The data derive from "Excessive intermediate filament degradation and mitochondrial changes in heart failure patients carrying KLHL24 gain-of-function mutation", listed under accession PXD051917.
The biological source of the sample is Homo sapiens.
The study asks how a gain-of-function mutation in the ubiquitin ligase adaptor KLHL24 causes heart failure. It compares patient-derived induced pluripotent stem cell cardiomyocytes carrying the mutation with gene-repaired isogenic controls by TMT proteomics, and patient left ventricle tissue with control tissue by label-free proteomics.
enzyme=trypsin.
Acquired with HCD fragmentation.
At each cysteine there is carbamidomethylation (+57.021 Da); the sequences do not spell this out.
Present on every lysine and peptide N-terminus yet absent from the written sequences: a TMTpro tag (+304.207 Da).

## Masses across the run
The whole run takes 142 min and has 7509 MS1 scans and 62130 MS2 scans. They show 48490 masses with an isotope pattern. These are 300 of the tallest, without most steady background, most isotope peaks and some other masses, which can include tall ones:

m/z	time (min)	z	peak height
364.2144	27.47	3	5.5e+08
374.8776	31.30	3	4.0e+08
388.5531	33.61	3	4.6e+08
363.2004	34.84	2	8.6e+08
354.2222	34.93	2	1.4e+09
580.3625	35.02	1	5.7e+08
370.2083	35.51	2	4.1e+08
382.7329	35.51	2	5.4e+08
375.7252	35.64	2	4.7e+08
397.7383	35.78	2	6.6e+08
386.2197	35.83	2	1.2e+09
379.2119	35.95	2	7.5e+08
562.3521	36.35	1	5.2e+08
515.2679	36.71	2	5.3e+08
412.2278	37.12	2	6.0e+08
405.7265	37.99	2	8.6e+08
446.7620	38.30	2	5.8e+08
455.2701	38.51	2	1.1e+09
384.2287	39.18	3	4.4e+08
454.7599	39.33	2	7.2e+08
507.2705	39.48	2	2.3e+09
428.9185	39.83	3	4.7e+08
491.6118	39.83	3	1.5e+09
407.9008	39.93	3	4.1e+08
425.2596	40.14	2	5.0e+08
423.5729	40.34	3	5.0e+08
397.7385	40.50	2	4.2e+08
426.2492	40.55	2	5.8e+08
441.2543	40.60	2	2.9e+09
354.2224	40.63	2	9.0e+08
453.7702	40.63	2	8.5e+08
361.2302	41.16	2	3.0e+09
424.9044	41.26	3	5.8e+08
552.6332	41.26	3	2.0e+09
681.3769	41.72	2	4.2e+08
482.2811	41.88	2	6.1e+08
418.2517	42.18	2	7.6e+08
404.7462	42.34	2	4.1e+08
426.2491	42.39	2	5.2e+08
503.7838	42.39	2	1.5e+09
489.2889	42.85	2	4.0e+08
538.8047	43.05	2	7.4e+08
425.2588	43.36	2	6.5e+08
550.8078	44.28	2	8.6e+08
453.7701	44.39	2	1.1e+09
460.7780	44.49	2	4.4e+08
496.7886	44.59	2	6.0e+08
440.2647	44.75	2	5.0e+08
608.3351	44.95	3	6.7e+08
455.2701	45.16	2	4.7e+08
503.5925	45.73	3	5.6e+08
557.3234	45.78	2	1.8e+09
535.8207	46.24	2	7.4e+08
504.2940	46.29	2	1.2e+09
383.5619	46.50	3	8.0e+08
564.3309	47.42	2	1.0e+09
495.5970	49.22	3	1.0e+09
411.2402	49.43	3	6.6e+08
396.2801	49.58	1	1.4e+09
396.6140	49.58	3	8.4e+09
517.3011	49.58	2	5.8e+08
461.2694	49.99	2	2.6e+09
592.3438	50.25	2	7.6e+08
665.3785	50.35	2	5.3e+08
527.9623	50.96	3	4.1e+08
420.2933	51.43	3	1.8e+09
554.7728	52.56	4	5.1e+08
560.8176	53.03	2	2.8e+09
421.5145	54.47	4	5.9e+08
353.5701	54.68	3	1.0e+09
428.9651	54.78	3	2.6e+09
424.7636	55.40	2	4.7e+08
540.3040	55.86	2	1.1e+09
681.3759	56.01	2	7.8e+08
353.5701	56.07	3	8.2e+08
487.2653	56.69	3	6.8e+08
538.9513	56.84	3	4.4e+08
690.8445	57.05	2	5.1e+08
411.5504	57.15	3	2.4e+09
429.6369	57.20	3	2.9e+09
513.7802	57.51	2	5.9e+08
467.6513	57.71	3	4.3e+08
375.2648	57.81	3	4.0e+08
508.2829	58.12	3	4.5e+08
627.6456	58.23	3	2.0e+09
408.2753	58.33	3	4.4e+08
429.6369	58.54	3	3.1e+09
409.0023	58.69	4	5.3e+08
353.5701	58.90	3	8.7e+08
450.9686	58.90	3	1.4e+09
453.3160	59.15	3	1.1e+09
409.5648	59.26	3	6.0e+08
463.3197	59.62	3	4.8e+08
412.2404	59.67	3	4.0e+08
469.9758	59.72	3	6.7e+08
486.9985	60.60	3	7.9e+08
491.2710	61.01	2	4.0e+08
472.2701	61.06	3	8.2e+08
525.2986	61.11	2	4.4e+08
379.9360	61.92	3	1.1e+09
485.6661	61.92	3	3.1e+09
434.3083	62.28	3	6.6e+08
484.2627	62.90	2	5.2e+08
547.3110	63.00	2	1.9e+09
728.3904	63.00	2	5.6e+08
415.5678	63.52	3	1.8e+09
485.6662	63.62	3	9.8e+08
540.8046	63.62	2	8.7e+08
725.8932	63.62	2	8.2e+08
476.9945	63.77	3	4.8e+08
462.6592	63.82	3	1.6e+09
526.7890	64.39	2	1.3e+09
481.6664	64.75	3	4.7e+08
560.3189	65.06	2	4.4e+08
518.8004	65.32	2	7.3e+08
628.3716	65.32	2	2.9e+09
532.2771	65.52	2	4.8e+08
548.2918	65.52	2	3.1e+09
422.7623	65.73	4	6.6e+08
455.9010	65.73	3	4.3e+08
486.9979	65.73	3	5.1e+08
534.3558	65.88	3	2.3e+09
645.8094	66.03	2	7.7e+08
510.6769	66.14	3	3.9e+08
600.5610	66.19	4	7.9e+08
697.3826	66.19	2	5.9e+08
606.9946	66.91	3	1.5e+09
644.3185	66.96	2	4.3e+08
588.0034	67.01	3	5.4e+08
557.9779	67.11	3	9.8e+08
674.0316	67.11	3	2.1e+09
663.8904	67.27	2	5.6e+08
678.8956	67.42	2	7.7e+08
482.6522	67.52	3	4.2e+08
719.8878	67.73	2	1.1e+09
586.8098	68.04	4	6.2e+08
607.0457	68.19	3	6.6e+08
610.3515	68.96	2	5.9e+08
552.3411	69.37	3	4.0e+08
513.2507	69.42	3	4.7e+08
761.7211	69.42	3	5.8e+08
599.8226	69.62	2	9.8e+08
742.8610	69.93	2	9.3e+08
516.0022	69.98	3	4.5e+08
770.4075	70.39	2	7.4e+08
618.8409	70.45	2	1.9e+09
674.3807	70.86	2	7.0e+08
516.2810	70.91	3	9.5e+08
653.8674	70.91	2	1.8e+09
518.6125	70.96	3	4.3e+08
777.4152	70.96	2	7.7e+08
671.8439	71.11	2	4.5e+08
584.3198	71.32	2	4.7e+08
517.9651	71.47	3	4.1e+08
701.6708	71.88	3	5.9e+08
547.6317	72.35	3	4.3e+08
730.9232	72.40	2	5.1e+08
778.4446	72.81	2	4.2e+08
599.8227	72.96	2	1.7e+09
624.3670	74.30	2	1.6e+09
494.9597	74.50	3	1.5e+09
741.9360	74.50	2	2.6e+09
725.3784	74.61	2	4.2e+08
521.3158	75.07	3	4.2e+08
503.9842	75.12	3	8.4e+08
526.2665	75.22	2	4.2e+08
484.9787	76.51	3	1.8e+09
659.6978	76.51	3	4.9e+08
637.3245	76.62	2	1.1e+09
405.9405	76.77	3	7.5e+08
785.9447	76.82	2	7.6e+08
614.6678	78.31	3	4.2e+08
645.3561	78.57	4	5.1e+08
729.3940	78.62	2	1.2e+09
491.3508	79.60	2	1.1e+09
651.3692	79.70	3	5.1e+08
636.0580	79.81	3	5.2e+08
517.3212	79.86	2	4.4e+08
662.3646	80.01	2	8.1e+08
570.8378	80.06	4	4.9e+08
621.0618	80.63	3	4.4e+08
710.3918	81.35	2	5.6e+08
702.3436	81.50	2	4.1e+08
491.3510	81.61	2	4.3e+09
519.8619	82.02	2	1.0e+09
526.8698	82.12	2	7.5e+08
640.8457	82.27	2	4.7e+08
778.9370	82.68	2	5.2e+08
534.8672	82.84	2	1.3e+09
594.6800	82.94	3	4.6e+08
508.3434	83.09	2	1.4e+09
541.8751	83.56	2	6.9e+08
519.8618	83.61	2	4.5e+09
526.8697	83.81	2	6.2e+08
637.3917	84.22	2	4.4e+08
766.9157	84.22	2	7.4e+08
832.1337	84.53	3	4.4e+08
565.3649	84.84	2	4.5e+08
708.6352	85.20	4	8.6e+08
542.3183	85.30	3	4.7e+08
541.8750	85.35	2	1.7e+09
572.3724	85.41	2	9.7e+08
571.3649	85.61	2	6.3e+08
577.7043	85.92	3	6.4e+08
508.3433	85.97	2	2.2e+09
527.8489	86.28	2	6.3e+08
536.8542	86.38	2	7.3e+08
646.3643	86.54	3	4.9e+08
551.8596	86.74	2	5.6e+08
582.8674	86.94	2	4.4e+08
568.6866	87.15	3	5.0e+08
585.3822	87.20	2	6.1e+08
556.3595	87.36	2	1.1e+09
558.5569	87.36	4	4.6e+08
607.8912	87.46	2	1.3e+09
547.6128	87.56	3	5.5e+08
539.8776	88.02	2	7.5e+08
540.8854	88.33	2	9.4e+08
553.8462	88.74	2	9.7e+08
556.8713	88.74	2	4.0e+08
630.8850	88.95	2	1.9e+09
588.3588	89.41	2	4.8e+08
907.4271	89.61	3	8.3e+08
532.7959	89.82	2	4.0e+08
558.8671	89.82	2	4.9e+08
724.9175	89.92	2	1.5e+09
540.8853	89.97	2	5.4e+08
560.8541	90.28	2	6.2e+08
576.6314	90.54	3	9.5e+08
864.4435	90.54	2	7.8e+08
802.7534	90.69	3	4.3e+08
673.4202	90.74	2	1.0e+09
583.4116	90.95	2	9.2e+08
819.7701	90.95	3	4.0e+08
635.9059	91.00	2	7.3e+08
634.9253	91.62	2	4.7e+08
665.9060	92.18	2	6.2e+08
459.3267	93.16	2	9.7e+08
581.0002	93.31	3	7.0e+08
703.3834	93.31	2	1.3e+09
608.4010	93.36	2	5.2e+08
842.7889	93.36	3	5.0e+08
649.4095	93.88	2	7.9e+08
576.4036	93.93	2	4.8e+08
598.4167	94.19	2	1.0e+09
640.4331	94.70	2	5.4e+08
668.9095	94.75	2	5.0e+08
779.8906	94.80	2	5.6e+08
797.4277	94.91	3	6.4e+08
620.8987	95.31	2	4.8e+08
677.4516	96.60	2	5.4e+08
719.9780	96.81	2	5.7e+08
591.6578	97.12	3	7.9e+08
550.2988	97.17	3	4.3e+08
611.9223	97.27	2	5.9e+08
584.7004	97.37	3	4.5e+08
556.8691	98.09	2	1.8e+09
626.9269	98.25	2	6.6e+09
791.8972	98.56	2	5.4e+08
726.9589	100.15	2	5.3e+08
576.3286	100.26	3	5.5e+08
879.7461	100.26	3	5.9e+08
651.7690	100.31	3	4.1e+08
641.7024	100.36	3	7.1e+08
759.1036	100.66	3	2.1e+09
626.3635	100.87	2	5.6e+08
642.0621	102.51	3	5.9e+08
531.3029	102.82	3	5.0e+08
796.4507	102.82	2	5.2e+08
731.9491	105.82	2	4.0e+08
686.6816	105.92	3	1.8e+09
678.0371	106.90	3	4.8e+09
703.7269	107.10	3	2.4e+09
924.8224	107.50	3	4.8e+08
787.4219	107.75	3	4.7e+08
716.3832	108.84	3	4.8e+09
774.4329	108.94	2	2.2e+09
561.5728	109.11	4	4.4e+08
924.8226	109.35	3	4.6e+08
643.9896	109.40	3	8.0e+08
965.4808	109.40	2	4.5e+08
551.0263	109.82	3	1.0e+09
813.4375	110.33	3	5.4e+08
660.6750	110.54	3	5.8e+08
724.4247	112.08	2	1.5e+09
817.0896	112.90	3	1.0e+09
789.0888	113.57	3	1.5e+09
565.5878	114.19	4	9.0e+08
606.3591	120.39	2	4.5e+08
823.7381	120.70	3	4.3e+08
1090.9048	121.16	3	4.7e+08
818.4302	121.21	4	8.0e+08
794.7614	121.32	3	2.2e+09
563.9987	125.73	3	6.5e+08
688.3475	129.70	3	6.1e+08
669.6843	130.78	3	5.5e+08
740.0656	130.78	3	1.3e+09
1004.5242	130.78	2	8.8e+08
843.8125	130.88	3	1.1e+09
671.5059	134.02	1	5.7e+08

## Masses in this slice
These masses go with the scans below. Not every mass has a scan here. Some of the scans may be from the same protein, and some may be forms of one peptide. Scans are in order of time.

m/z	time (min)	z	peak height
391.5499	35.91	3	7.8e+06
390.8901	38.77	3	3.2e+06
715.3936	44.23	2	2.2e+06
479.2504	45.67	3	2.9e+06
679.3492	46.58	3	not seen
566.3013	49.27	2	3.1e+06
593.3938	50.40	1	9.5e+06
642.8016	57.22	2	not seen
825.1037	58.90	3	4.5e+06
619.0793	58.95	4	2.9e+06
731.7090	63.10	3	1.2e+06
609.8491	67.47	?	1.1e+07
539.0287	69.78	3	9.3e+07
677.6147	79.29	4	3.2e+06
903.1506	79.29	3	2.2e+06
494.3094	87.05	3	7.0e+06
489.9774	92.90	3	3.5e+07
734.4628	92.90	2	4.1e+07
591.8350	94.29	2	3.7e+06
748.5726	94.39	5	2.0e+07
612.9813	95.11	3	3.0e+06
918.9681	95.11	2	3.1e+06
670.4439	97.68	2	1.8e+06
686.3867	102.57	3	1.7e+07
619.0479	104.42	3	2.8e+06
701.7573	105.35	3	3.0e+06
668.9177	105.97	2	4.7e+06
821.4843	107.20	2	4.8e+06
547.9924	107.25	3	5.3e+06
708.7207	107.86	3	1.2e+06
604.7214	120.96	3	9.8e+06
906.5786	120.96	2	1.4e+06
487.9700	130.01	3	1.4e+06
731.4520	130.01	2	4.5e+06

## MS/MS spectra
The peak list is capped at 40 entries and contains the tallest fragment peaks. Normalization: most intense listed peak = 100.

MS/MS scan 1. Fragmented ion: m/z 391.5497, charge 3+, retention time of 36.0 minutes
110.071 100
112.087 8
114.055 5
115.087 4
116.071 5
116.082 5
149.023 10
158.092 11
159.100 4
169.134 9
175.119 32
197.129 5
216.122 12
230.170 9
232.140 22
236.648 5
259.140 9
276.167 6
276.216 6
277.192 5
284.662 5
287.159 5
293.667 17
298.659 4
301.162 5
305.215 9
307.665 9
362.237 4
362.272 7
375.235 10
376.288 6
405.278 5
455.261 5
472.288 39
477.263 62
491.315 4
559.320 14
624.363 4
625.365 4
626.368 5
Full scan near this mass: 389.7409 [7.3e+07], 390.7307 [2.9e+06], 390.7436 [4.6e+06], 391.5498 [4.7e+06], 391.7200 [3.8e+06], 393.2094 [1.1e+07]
Assignments: y1 (175.119); y2 (276.167); y3 (375.235); y4 (472.288); y4++ (236.648); y5 (559.320); b1 (362.237); b2 (477.263); b3++ (307.665); y1-NH3 (158.092); y2-NH3 (259.140); y4-NH3 (455.261); b3-H2O++ (298.659); PV-CO internal (169.134); PV internal (197.129); imm(H) (110.071); imm(R-NH3) (112.087); cleaved tag (305.215)
Peptide: GDHSPVTR, 0.99

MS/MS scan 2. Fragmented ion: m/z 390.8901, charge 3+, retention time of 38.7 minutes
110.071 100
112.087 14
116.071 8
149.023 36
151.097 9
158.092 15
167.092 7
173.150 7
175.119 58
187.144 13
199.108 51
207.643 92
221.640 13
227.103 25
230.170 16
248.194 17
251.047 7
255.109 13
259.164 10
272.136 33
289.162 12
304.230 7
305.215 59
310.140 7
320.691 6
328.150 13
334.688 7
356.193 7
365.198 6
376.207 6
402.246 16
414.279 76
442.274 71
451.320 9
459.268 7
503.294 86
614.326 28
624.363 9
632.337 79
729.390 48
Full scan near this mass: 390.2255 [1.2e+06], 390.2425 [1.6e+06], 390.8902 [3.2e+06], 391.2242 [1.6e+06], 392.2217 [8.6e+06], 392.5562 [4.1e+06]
Assignments: y1 (175.119); y2 (289.162); y3 (402.246); y4 (503.294); y5 (632.337); y6 (729.390); y6++ (365.198); b1 (442.274); b1++ (221.640); b3++ (334.688); y1-NH3 (158.092); y2-NH3 (272.136); y5-H2O (614.326); y6-H2O++ (356.193); b4-H2O++ (376.207); a1 (414.279); PE-CO internal (199.108); PE internal (227.103); PET-H2O internal (310.140); PET internal (328.150); imm(H) (110.071); imm(R-NH3) (112.087); cleaved tag (305.215)
Peptide: HPETINR, 0.99

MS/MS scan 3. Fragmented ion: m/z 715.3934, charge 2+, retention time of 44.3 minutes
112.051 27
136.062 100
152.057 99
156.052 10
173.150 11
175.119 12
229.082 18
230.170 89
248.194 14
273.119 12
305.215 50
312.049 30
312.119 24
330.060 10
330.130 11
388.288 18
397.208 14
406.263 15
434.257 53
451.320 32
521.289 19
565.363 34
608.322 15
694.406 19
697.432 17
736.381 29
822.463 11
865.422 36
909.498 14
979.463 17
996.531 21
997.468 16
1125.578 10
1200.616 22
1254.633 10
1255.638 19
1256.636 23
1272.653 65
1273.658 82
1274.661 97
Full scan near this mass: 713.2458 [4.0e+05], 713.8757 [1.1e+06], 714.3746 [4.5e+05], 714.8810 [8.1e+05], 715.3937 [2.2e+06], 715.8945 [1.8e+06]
Assignments: y1 (451.320); y2 (565.363); y3 (694.406); y4 (822.463); y5 (909.498); y6 (996.531); b1 (434.257); b2 (521.289); b3 (608.322); b4 (736.381); b5 (865.422); b6 (979.463); a1 (406.263); cleaved tag (305.215)
Peptide: ESSQENK, 0.99

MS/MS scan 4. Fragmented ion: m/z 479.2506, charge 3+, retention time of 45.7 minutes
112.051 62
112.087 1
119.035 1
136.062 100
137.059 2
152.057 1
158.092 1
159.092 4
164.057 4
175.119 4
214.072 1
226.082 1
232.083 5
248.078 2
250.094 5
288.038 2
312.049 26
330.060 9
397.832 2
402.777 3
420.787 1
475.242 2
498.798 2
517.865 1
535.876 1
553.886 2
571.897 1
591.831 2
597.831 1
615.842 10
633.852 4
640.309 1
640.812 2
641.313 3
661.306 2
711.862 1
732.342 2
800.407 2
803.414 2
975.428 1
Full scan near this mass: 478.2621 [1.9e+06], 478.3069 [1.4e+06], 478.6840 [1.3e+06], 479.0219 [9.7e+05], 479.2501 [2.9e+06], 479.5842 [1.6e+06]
Assignments: y1 (175.119); y3 (475.242); y5 (661.306); y6 (732.342); y8 (975.428); y1-NH3 (158.092); imm(R-NH3) (112.087); imm(W) (159.092)
Peptide: RNEAGEWNR, 0.90

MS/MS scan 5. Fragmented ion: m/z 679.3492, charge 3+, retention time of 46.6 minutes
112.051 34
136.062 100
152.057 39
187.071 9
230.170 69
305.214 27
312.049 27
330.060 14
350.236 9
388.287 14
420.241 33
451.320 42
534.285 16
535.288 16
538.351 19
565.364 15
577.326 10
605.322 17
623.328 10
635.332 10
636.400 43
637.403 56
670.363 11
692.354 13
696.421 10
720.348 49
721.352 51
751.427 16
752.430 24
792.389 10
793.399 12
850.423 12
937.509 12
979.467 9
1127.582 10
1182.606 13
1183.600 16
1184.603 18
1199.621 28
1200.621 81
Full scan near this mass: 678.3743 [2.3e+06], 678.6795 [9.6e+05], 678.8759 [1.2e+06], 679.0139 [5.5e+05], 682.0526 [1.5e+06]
Assignments: y1 (451.320); y2 (538.351); y4 (696.421); y9 (1184.603); b4 (635.332); b5 (692.354); b6 (793.399); b7 (850.423); b8 (979.467); y13-NH3++ (720.348); cleaved tag (305.214)
Peptide: SEGGGTGESSQGGTSK via the M+2 peak, 0.99

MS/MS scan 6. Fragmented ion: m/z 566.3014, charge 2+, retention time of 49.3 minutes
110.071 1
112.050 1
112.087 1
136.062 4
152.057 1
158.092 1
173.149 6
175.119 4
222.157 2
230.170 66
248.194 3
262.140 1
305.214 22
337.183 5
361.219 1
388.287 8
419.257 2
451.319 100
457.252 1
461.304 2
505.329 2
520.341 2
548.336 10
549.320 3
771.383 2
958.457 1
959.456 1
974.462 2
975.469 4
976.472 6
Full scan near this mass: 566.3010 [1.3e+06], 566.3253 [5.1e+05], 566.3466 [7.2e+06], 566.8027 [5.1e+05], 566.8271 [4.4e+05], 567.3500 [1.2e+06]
Assignments: y1 (175.119); y3 (361.219); b4 (771.383); y1-NH3 (158.092); imm(R-NH3) (112.087); cleaved tag (305.214)
Peptide: SYSEVSR, 0.90

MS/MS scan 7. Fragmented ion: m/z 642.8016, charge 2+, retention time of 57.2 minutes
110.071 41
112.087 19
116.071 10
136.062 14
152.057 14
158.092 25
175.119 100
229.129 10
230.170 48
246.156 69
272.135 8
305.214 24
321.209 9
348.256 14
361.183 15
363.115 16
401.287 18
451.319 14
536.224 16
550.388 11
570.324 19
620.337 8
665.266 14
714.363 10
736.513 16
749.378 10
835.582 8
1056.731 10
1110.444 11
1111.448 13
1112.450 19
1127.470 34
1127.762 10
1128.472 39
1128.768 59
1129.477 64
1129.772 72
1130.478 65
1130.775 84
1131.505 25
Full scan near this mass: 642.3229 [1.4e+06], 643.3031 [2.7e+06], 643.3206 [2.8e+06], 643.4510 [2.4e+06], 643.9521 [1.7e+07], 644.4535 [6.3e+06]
Assignments: y1 (175.119); y4 (536.224); y5 (665.266); b2 (620.337); b3 (749.378); y1-NH3 (158.092); y2-NH3 (272.135); imm(R-NH3) (112.087); cleaved tag (305.214)
Peptide: WEECSNR, 0.95

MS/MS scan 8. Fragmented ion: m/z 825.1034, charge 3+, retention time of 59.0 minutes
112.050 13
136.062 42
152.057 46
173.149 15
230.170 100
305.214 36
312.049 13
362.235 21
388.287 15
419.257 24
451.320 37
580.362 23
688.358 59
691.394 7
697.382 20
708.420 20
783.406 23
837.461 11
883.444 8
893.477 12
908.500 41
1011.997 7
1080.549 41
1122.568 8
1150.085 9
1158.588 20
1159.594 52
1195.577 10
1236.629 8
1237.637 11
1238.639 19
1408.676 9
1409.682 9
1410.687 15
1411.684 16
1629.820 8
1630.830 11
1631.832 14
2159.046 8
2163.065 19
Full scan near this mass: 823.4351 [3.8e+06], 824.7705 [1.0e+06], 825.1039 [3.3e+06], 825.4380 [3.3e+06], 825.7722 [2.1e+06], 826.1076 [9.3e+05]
Assignments: y1 (451.320); y2 (580.362); y3 (708.420); y4 (837.461); y5 (908.500); y7 (1080.549); y8 (1195.577); y11++ (893.477); b1 (362.235); b2 (419.257); b5 (688.358); b9++ (697.382); b11++ (783.406); b13++ (883.444); b15++ (1011.997); y3-NH3 (691.394); cleaved tag (305.214)
Peptide: GGPGDTGKDGDAEQEK, 0.99

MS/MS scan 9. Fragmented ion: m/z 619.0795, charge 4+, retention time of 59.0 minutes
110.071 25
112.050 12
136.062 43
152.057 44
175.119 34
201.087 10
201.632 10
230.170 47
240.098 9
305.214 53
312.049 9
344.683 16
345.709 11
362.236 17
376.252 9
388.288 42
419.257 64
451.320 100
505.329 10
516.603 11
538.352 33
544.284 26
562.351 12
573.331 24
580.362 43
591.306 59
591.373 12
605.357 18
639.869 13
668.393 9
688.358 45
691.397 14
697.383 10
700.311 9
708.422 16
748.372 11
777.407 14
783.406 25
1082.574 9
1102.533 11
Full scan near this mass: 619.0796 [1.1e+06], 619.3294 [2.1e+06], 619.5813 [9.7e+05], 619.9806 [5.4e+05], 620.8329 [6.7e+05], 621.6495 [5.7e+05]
The same neutral mass as scan 8, at another charge and at about the same time. Recurring here: that scan's b1, b2, b5, b9++, b11++, y1, y2 and y3.
Assignments: y1 (451.320); y2 (580.362); y3 (708.422); b1 (362.236); b2 (419.257); b4 (573.331); b5 (688.358); b8++ (639.869); b9++ (697.383); b11++ (783.406); y2-H2O (562.351); y3-NH3 (691.397); y3-H2O++ (345.709); GKD internal (605.357); cleaved tag (305.214)
Peptide: GGPGDTGKDGDAEQEK, 0.99

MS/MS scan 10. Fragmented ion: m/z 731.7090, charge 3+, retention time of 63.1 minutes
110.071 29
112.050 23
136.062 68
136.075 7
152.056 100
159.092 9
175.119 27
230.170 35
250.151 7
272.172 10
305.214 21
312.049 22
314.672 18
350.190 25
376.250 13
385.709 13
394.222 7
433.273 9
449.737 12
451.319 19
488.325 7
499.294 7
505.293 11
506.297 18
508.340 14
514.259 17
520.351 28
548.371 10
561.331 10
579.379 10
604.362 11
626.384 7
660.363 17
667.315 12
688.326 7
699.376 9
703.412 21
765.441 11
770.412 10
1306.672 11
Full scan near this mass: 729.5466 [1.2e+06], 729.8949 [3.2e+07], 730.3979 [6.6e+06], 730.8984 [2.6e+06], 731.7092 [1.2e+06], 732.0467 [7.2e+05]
Assignments: y1 (451.319); y2 (508.340); y3 (579.379); y5 (765.441); b2 (499.294); b2++ (250.151); b3++ (314.672); b4 (699.376); b4++ (350.190); b5 (770.412); b5++ (385.709); b6++ (449.737); b7++ (514.259); imm(H) (110.071); imm(W) (159.092); cleaved tag (305.214)
Peptide: GHEAAQEWSQGEAGK, 0.99

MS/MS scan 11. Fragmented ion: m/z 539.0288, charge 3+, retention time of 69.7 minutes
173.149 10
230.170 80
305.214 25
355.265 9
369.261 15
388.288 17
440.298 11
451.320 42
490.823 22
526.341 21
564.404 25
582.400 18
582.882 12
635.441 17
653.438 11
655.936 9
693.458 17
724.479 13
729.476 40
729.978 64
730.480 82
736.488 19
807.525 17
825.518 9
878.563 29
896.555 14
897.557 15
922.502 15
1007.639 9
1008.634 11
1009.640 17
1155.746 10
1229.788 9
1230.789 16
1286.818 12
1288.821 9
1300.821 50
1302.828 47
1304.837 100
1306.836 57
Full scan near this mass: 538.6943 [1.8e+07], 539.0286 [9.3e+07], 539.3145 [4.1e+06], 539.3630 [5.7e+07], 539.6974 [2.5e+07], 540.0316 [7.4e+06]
Assignments: y1 (451.320); y2 (564.404); y3 (635.441); y4 (736.488); y5 (807.525); y6 (878.563); b1++ (369.261); b3++ (440.298); b4++ (490.823); b5++ (526.341); b6++ (582.882); cleaved tag (305.214)
Peptide: KAATALK, 0.99

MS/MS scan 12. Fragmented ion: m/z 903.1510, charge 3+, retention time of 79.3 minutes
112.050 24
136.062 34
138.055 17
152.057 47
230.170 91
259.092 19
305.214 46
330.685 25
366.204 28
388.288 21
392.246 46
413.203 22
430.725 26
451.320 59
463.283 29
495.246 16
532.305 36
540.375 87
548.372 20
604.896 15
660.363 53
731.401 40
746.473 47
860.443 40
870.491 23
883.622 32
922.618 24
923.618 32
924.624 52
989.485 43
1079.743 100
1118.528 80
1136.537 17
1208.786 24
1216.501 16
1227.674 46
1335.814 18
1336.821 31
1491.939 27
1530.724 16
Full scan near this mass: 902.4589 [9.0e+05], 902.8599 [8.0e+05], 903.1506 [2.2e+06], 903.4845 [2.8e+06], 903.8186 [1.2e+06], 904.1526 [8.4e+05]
Assignments: y1 (451.320); y2 (883.622); y4 (1079.743); y4++ (540.375); y5 (1208.786); y5++ (604.896); y8 (1491.939); y8++ (746.473); b1 (392.246); b2 (463.283); b8 (1216.501); b3-H3PO4 (532.305); b4-H3PO4 (660.363); b5-H3PO4 (731.401); b6-H3PO4 (860.443); b7-H3PO4 (989.485); b8-H3PO4 (1118.528); b12-H3PO4 (1530.724); precursor-H3PO4+++ (870.491); EE internal (259.092); EPSV internal (413.203); cleaved tag (305.214)
Peptide: SAS[+79.9663]QAEEEPSVEPVKK, 0.98

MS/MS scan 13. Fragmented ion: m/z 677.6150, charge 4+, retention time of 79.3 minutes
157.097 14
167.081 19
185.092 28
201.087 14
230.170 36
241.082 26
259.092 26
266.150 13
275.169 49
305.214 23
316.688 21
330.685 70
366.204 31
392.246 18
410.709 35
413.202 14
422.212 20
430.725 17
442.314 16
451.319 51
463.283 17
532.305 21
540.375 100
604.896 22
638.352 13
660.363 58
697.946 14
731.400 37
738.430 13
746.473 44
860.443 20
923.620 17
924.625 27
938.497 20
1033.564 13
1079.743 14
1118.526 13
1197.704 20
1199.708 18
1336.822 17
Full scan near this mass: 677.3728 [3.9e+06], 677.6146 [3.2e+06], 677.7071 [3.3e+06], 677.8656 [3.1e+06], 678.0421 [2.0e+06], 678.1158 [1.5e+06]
The same neutral mass as scan 12, at another charge and at about the same time. Recurring here: that scan's b1, b2, y1, y4, y4++, y5++ and y8++.
Assignments: y1 (451.319); y2++ (442.314); y4 (1079.743); y4++ (540.375); y5++ (604.896); y7++ (697.946); y8++ (746.473); b1 (392.246); b2 (463.283); b3-H3PO4 (532.305); b4-H3PO4 (660.363); b5-H3PO4 (731.400); b6-H3PO4 (860.443); b8-H3PO4 (1118.526); PS-CO internal (157.097); PS-H2O internal (167.081); PS internal (185.092); AE internal (201.087); EE-H2O internal (241.082); EE internal (259.092); EPSV internal (413.202); cleaved tag (305.214)
Peptide: SAS[+79.9663]QAEEEPSVEPVKK, 0.98

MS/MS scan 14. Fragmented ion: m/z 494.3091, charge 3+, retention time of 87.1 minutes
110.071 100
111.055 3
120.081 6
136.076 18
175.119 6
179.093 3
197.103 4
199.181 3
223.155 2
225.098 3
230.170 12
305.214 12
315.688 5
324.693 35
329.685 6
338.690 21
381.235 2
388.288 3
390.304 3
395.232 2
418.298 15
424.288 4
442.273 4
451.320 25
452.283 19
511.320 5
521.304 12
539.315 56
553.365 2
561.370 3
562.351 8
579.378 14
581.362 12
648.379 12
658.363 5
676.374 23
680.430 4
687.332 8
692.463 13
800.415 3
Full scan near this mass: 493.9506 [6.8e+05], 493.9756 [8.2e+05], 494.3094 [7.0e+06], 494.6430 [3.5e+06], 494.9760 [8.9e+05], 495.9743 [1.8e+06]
Assignments: y1 (451.320); y2 (579.378); y3 (692.463); b1 (452.283); b2 (539.315); b3 (676.374); b3++ (338.690); b4++ (395.232); y2-H2O (561.370); y2-NH3 (562.351); b2-H2O (521.304); b3-H2O (658.363); b3-H2O++ (329.685); a1 (424.288); a2 (511.320); a3 (648.379); SH-CO internal (197.103); SH internal (225.098); imm(H) (110.071); imm(F) (120.081); cleaved tag (305.214)
Peptide: FSHILQK, 0.99

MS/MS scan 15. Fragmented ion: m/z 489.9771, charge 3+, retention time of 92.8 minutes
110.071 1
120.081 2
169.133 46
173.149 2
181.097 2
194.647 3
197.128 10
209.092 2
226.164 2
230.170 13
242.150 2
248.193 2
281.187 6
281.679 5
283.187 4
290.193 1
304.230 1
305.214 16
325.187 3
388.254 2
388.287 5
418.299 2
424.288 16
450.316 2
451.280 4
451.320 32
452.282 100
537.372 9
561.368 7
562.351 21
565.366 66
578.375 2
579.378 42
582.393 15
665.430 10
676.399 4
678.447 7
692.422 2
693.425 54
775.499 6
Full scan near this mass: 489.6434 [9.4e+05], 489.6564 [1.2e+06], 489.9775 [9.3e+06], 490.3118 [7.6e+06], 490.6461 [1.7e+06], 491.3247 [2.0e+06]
Assignments: y1 (451.320); y1++ (226.164); y2 (579.378); y2++ (290.193); y3 (678.447); y4 (775.499); y4++ (388.254); b1 (452.282); b2 (565.366); b3 (693.425); y2-H2O (561.368); y2-NH3 (562.351); y2-NH3++ (281.679); b3-NH3 (676.399); a1 (424.288); a2 (537.372); a3 (665.430); PV-CO internal (169.133); PV internal (197.128); LQ internal (242.150); QPV internal (325.187); imm(F) (120.081); cleaved tag (305.214)
Peptide: FLQPVQK, 0.99

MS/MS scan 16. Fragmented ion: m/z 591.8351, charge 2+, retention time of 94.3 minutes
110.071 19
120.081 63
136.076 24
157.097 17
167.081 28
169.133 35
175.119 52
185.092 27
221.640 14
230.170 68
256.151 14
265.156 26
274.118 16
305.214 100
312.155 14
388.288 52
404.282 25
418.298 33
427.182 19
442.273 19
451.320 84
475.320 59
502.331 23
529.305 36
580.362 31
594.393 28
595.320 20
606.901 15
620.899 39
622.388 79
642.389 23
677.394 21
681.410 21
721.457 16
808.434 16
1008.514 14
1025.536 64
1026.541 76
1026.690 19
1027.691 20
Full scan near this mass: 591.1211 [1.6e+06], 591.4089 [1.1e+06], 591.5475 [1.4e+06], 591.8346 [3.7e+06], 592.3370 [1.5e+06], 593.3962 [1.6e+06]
Assignments: y1 (175.119); b1 (404.282); b3 (677.394); b4 (808.434); cleaved tag (305.214)
Peptide: VSWMISR, 0.90

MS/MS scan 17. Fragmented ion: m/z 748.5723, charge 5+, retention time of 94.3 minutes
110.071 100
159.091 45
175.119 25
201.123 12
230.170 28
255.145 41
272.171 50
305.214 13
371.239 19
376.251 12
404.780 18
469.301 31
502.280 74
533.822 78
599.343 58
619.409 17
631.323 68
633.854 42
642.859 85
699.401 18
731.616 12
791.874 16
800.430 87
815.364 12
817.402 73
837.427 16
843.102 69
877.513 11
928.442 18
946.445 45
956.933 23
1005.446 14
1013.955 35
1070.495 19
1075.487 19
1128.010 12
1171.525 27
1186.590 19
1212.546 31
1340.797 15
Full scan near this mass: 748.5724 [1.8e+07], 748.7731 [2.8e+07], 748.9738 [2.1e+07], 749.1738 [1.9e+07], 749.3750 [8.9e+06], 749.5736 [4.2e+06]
Assignments: y1 (175.119); y2 (272.171); y3 (371.239); y4 (502.280); y5 (631.323); y6 (817.402); y7 (946.445); y8 (1075.487); y9 (1212.546); y12++ (791.874); y15++ (956.933); y16++ (1013.955); y17++ (1070.495); y18++ (1128.010); y19++ (1171.525); b1 (376.251); b2++ (404.780); b3++ (469.301); b4++ (533.822); b5++ (599.343); b6++ (642.859); b7++ (699.401); b9++ (800.430); b17+++ (843.102); y2-NH3 (255.145); y7-H2O (928.442); y16-NH3++ (1005.446); b6-H2O++ (633.854); SL internal (201.123); imm(H) (110.071); imm(W) (159.091); cleaved tag (305.214)
Peptide: AKEEMSLSDLNSQDRVDHEEWEMVPR, 0.99

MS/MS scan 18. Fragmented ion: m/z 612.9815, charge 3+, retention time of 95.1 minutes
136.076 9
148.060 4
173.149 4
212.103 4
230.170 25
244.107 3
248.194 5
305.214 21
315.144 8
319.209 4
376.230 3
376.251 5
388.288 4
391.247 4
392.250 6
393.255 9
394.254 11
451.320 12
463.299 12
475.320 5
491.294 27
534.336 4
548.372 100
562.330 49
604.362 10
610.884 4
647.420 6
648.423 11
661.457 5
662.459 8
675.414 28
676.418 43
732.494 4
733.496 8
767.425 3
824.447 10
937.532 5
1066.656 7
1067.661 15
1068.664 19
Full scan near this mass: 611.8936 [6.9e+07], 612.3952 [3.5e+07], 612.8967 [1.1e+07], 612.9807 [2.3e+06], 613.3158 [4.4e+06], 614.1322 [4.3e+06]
Assignments: y1 (148.060); b1 (376.251); b2 (475.320); b3 (604.362); b4 (767.425); b5 (824.447); b6 (937.532); imm(Y) (136.076); cleaved tag (305.214)
Peptide: AVEYGLIQPNQDGE, 0.90

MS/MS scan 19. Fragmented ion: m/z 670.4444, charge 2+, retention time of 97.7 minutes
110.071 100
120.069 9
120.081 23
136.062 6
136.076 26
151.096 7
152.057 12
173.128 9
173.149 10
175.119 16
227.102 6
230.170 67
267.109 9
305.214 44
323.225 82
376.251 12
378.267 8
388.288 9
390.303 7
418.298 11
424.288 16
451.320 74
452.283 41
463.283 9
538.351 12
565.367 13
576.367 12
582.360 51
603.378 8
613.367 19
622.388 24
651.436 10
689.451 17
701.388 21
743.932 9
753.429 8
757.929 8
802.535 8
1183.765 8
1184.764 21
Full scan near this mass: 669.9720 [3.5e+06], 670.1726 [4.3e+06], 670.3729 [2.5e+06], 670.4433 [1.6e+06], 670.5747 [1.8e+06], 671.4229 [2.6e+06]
Assignments: y1 (451.320); y2 (538.351); y3 (651.436); b1 (376.251); b2 (463.283); b3 (576.367); b4 (689.451); b5 (802.535); cleaved tag (305.214)
Peptide: ASILLSK, 0.85 / ASLLLSK, 0.10
The sequence fits with Ile and with Leu.

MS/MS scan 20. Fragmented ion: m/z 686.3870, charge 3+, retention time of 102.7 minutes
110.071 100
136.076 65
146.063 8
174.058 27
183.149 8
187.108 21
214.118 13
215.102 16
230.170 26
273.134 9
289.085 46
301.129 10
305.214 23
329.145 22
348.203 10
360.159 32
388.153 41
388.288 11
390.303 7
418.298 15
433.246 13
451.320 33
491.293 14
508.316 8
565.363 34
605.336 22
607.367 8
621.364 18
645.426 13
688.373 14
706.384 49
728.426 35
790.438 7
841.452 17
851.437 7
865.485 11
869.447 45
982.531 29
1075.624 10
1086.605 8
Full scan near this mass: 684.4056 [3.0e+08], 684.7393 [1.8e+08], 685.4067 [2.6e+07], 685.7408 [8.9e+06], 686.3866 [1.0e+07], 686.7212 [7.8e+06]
Assignments: y1 (451.320); y2 (565.363); y3 (728.426); y4 (865.485); y4++ (433.246); y6 (1075.624); b1 (491.293); b2 (605.336); b3 (706.384); b4 (869.447); b5 (982.531); b3-H2O (688.373); b4-H2O (851.437); a4 (841.452); HY-CO internal (273.134); HY internal (301.129); PLH internal (348.203); imm(H) (110.071); imm(Y) (136.076); cleaved tag (305.214)
Peptide: WNTYIPLHYNK, 0.99

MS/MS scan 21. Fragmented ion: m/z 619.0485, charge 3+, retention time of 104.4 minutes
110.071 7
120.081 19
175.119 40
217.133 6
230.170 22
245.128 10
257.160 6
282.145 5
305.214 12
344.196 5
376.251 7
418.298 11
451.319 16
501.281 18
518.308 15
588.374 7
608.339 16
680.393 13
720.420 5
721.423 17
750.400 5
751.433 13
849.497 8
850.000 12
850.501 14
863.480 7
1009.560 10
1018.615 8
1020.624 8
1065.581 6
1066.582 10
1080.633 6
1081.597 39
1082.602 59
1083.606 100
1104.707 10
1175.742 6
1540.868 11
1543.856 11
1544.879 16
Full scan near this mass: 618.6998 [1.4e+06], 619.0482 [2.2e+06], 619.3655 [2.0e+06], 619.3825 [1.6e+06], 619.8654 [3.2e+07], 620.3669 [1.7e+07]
Assignments: y1 (175.119); y7 (1104.707); y8 (1175.742); y8++ (588.374); b1 (418.298); b3 (680.393); b4 (751.433); imm(F) (120.081); cleaved tag (305.214)
Peptide: LFDAPLSISKR, 0.90

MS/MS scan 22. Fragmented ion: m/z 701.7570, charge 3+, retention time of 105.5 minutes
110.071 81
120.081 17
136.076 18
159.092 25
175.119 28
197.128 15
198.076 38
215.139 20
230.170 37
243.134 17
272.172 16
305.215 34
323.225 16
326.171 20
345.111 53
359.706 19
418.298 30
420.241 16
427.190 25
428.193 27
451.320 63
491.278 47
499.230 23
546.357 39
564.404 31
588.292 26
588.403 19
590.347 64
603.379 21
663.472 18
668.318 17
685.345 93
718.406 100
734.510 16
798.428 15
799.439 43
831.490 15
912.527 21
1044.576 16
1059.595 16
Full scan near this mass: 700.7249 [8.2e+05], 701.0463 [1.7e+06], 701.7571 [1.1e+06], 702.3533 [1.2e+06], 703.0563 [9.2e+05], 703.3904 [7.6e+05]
Assignments: y1 (451.320); y2 (564.404); y3 (663.472); y4 (734.510); b1 (418.298); b2 (546.357); b6-H2O (1044.576); imm(H) (110.071); imm(W) (159.092); cleaved tag (305.215)
Peptide: LQWQTTLGHAVLK, 0.99
Probable co-eluting peptide: DAVQLETLELPPGCVR, 3+, precursor 701.05. Ions: y1 (175.119); b2 (491.278); y5 (588.292); b3 (590.347); y6 (685.345); b4 (718.406); y7 (798.428); b5 (831.490)

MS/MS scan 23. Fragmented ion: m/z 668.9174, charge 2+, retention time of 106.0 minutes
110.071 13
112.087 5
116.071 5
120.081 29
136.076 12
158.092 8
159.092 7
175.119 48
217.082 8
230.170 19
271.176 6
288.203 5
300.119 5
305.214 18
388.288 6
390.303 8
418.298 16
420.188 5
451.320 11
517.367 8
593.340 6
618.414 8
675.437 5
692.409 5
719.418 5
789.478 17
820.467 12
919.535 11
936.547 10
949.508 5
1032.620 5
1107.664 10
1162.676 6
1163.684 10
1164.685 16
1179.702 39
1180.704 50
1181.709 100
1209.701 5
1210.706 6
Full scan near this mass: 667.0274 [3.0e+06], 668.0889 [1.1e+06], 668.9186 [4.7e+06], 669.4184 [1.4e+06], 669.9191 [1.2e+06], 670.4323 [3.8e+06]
Assignments: y1 (175.119); y2 (288.203); y6 (719.418); y7 (820.467); y8 (919.535); b1 (418.298); b2 (517.367); b3 (618.414); b4 (675.437); b5 (789.478); b6 (936.547); y1-NH3 (158.092); y2-NH3 (271.176); a1 (390.303); TGNF internal (420.188); imm(R-NH3) (112.087); imm(F) (120.081); cleaved tag (305.214)
Peptide: IVTGNFILR, 0.99

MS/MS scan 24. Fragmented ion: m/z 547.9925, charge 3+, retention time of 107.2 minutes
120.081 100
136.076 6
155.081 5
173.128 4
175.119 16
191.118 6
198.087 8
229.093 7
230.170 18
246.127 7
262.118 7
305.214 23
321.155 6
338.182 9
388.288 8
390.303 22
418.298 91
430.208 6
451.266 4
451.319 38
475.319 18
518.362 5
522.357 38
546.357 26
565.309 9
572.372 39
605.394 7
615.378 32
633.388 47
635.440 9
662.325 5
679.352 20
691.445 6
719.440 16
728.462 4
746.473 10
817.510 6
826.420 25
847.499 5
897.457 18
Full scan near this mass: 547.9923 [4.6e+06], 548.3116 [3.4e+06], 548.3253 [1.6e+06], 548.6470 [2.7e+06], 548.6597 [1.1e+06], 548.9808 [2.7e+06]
Assignments: y1 (451.319); y2 (522.357); y3 (635.440); b1 (418.298); b3 (572.372); b4 (719.440); b5 (847.499); a1 (390.303); a4 (691.445); PG internal (155.081); PGFQ internal (430.208); imm(F) (120.081); cleaved tag (305.214)
Peptide: IPGFQCLAK, 0.99
Probable co-eluting peptide: LGASLAFNNIYR, 3+, precursor 548.31. Ions: y1 (175.119); y2 (338.182); y3 (451.266); b2 (475.319); b3 (546.357); y4 (565.309); b4 (633.388); y5 (679.352); b5 (746.473); b6 (817.510); y6 (826.420); y7 (897.457)

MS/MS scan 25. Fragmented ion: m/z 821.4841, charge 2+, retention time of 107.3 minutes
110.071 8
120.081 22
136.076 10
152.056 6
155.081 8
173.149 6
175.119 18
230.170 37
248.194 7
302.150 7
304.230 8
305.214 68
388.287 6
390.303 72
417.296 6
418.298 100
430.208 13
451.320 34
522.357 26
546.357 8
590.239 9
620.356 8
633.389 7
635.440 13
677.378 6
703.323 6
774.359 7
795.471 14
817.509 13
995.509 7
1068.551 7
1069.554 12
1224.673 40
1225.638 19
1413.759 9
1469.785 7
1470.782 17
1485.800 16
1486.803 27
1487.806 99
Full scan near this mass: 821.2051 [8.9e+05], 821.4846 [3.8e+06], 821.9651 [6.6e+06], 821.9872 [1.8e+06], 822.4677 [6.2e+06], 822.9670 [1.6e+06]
Same neutral mass as scan 24, in a different charge state and at about the same time. Shared peaks include that scan's b1, y1, y2 and y3.
Assignments: y1 (451.320); y2 (522.357); y3 (635.440); y4 (795.471); y8 (1224.673); b1 (418.298); a1 (390.303); PGF internal (302.150); PGFQ internal (430.208); PGFQC internal (590.239); PGFQCL internal (703.323); imm(F) (120.081); cleaved tag (305.214)
Peptide: IPGFQCLAK, 0.99
Probable co-eluting peptide: LGASLAFNNIYR, 2+, precursor 821.97. Ions: y1 (175.119); b3 (546.357); b4 (633.389); b6 (817.509); y11 (1225.638)

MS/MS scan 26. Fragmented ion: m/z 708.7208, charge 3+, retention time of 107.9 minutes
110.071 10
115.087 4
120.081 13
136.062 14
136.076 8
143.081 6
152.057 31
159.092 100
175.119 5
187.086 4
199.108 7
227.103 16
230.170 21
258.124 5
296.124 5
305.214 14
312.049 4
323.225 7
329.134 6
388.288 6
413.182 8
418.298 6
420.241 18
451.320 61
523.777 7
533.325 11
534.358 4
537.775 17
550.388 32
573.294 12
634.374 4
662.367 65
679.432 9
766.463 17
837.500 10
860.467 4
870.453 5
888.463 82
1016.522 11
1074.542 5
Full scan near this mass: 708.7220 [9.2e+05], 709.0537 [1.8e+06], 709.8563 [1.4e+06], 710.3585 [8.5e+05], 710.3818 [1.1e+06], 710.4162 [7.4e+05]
Assignments: y1 (451.320); y2 (550.388); y3 (679.432); y4 (766.463); y5 (837.500); b1 (420.241); b2 (533.325); b3 (662.367); b5 (888.463); b6 (1074.542); b5-H2O (870.453); a3 (634.374); a5 (860.467); AA-CO internal (115.087); AA internal (143.081); EP-CO internal (199.108); EP internal (227.103); WA internal (258.124); PEW internal (413.182); imm(W) (159.092); cleaved tag (305.214)
Peptide: N[+0.9840]LEPEWAAAASEVK, 0.99

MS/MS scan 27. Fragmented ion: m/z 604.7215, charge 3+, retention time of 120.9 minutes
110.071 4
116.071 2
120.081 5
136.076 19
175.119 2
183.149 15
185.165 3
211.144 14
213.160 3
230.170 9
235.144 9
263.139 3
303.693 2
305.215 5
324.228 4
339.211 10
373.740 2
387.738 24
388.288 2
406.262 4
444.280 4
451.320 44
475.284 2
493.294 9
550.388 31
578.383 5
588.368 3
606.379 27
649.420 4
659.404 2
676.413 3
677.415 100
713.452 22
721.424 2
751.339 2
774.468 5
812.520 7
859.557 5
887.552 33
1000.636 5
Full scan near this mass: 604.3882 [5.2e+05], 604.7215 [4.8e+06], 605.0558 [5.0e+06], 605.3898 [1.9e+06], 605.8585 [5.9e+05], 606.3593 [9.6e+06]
Assignments: y1 (451.320); y2 (550.388); y3 (713.452); y4 (812.520); b1 (406.262); b2 (493.294); b3 (606.379); b4 (677.415); b5 (774.468); b6 (887.552); b7 (1000.636); b2-H2O (475.284); b3-H2O (588.368); b4-H2O (659.404); a3 (578.383); a4 (649.420); a6 (859.557); PI-CO internal (183.149); IV-CO internal (185.165); PI internal (211.144); IV internal (213.160); VY-CO internal (235.144); VY internal (263.139); PII internal (324.228); imm(Y) (136.076); cleaved tag (305.215)
Peptide: TSLAPIIVYVK, 0.99

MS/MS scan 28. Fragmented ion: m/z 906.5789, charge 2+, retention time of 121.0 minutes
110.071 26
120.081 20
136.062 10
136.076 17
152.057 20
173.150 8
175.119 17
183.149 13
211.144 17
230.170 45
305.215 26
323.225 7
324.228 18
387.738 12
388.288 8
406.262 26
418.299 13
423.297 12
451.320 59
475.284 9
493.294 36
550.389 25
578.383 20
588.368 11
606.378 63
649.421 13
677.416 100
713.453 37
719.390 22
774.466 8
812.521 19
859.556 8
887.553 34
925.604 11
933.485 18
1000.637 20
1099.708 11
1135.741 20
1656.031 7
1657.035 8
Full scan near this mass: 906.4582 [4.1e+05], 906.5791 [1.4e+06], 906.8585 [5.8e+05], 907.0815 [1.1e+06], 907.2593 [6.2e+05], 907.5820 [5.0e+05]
Same neutral mass as scan 27, at another charge and at about the same time. The peaks in common include scan 27's b4, b5, b6, b7, y1, y2, y3 and y4.
Assignments: y1 (451.320); y2 (550.389); y3 (713.453); y4 (812.521); y5 (925.604); y7 (1135.741); b1 (406.262); b2 (493.294); b3 (606.378); b4 (677.416); b5 (774.466); b6 (887.553); b7 (1000.637); b8 (1099.708); b2-H2O (475.284); b3-H2O (588.368); a3 (578.383); a4 (649.421); a6 (859.556); PI-CO internal (183.149); PI internal (211.144); PII internal (324.228); PIIV internal (423.297); imm(Y) (136.076); cleaved tag (305.215)
Peptide: TSLAPIIVYVK, 0.99

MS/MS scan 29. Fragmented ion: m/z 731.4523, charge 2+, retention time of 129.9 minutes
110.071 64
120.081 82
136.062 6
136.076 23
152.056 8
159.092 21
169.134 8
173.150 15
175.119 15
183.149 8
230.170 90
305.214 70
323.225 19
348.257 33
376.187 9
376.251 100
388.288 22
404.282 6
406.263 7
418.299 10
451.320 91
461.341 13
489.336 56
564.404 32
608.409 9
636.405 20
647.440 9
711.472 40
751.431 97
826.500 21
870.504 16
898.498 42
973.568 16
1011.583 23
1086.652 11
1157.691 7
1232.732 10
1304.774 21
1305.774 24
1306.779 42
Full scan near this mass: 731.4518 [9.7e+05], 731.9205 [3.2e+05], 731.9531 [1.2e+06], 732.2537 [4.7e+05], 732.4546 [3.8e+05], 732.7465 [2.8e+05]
Assignments: y1 (451.320); y2 (564.404); y3 (711.472); y4 (826.500); y5 (973.568); y6 (1086.652); b1 (376.251); b2 (489.336); b3 (636.405); b4 (751.431); b5 (898.498); b6 (1011.583); a1 (348.257); a2 (461.341); a3 (608.409); a5 (870.504); LFD internal (376.187); imm(F) (120.081); cleaved tag (305.214)
Peptide: ALFDFLK, 0.99

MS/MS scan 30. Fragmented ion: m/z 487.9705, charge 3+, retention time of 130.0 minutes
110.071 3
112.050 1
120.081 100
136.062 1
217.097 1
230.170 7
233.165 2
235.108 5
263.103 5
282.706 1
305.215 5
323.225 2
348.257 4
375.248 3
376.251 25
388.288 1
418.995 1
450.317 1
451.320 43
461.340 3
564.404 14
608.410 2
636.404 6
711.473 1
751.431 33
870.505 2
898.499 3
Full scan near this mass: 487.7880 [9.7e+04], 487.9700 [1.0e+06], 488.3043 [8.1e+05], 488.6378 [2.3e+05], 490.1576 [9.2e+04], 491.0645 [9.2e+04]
The same neutral mass as scan 29, in a different charge state and at about the same time. Shared peaks include scan 29's b1, b3, b4, b5, y1, y2 and y3.
Assignments: y1 (451.320); y2 (564.404); y2++ (282.706); y3 (711.473); b1 (376.251); b3 (636.404); b4 (751.431); b5 (898.499); a1 (348.257); a2 (461.340); a3 (608.410); a5 (870.505); FD-CO internal (235.108); FD internal (263.103); imm(F) (120.081); cleaved tag (305.215)
Peptide: ALFDFLK, 0.95

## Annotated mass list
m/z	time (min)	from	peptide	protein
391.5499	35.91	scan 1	GDHSPVTR	UNC45A
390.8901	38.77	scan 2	HPETINR	ARFGEF1
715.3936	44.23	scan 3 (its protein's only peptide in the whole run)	ESSQENK	TVP23B (or a close relative) (rests on one peptide)
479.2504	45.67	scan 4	RNEAGEWNR	CACNB2
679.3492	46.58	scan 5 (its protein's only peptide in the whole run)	SEGGGTGESSQGGTSK via the M+2 peak	TUT1 (rests on one peptide)
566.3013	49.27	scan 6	SYSEVSR	STBD1
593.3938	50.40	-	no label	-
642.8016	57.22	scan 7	WEECSNR	STBD1
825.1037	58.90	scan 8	GGPGDTGKDGDAEQEK	STBD1
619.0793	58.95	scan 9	GGPGDTGKDGDAEQEK	STBD1
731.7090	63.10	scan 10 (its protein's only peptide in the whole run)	GHEAAQEWSQGEAGK	TUT1 (rests on one peptide)
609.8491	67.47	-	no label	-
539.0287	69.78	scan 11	KAATALK	PDIA6
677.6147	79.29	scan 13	SAS[+79.9663]QAEEEPSVEPVKK	CACNB2
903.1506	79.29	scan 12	SAS[+79.9663]QAEEEPSVEPVKK	CACNB2
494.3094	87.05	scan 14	FSHILQK	ARFGEF1
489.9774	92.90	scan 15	FLQPVQK	SEC23A
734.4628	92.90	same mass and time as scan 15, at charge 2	FLQPVQK	SEC23A
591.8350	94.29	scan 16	VSWMISR	REEP3
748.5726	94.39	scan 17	AKEEMSLSDLNSQDRVDHEEWEMVPR	STBD1
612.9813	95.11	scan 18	AVEYGLIQPNQDGE	UNC45A
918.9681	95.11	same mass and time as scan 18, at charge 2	AVEYGLIQPNQDGE	UNC45A
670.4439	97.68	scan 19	ASILLSK	UNC45A (or a close relative)
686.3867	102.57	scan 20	WNTYIPLHYNK	STBD1
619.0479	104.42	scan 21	LFDAPLSISKR	WASHC1 (or a close relative)
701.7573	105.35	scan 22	LQWQTTLGHAVLK	CUL4A
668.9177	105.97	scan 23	IVTGNFILR	FBXO22
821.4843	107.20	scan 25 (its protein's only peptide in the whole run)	IPGFQCLAK	RBBP9 (rests on one peptide)
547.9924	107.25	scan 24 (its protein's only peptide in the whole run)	IPGFQCLAK	RBBP9 (rests on one peptide)
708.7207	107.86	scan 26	N[+0.9840]LEPEWAAAASEVK	PDIA6
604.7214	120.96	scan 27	TSLAPIIVYVK	CACNB2
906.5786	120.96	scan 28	TSLAPIIVYVK	CACNB2
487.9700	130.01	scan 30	ALFDFLK	CACNB2 (or a close relative)
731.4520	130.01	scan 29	ALFDFLK	CACNB2 (or a close relative)

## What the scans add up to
- Scans 1, 18 and 19: 3 peptides of Protein unc-45 homolog A (UNC45A, Q9H3U1). These scans cover residues 371-377, 915-922 and 931-944 of its 944 residues. 1 of the peptides could also come from a close relative.
- Scans 2 and 14: 2 peptides of Brefeldin A-inhibited guanine nucleotide-exchange protein 1 (ARFGEF1, Q9Y6D6). These scans cover residues 415-421 and 655-661 of its 1849 residues.
- Scans 4, 12, 13, 27, 28, 29 and 30: 4 peptides of Voltage-dependent L-type calcium channel subunit beta-2 (CACNB2, Q08289). These scans cover residues 303-309, 387-397, 512-527 and 646-654 of its 660 residues. 1 of the peptides could also come from a close relative.
- Scans 5 and 10: 2 peptides of Speckle targeted PIP5K1A-regulated poly(A) polymerase (TUT1, Q9H6E5). These scans cover residues 644-659 and 742-756 of its 874 residues.
- Scans 6, 7, 8, 9, 17 and 20: 5 peptides of Starch-binding domain-containing protein 1 (STBD1, O95210). These scans cover residues 25-40, 136-142, 183-208, 293-303 and 334-340 of its 358 residues.
- Scans 11 and 26: 2 peptides of Protein disulfide-isomerase A6 (PDIA6, Q15084). These scans cover residues 67-73 and 195-208 of its 440 residues.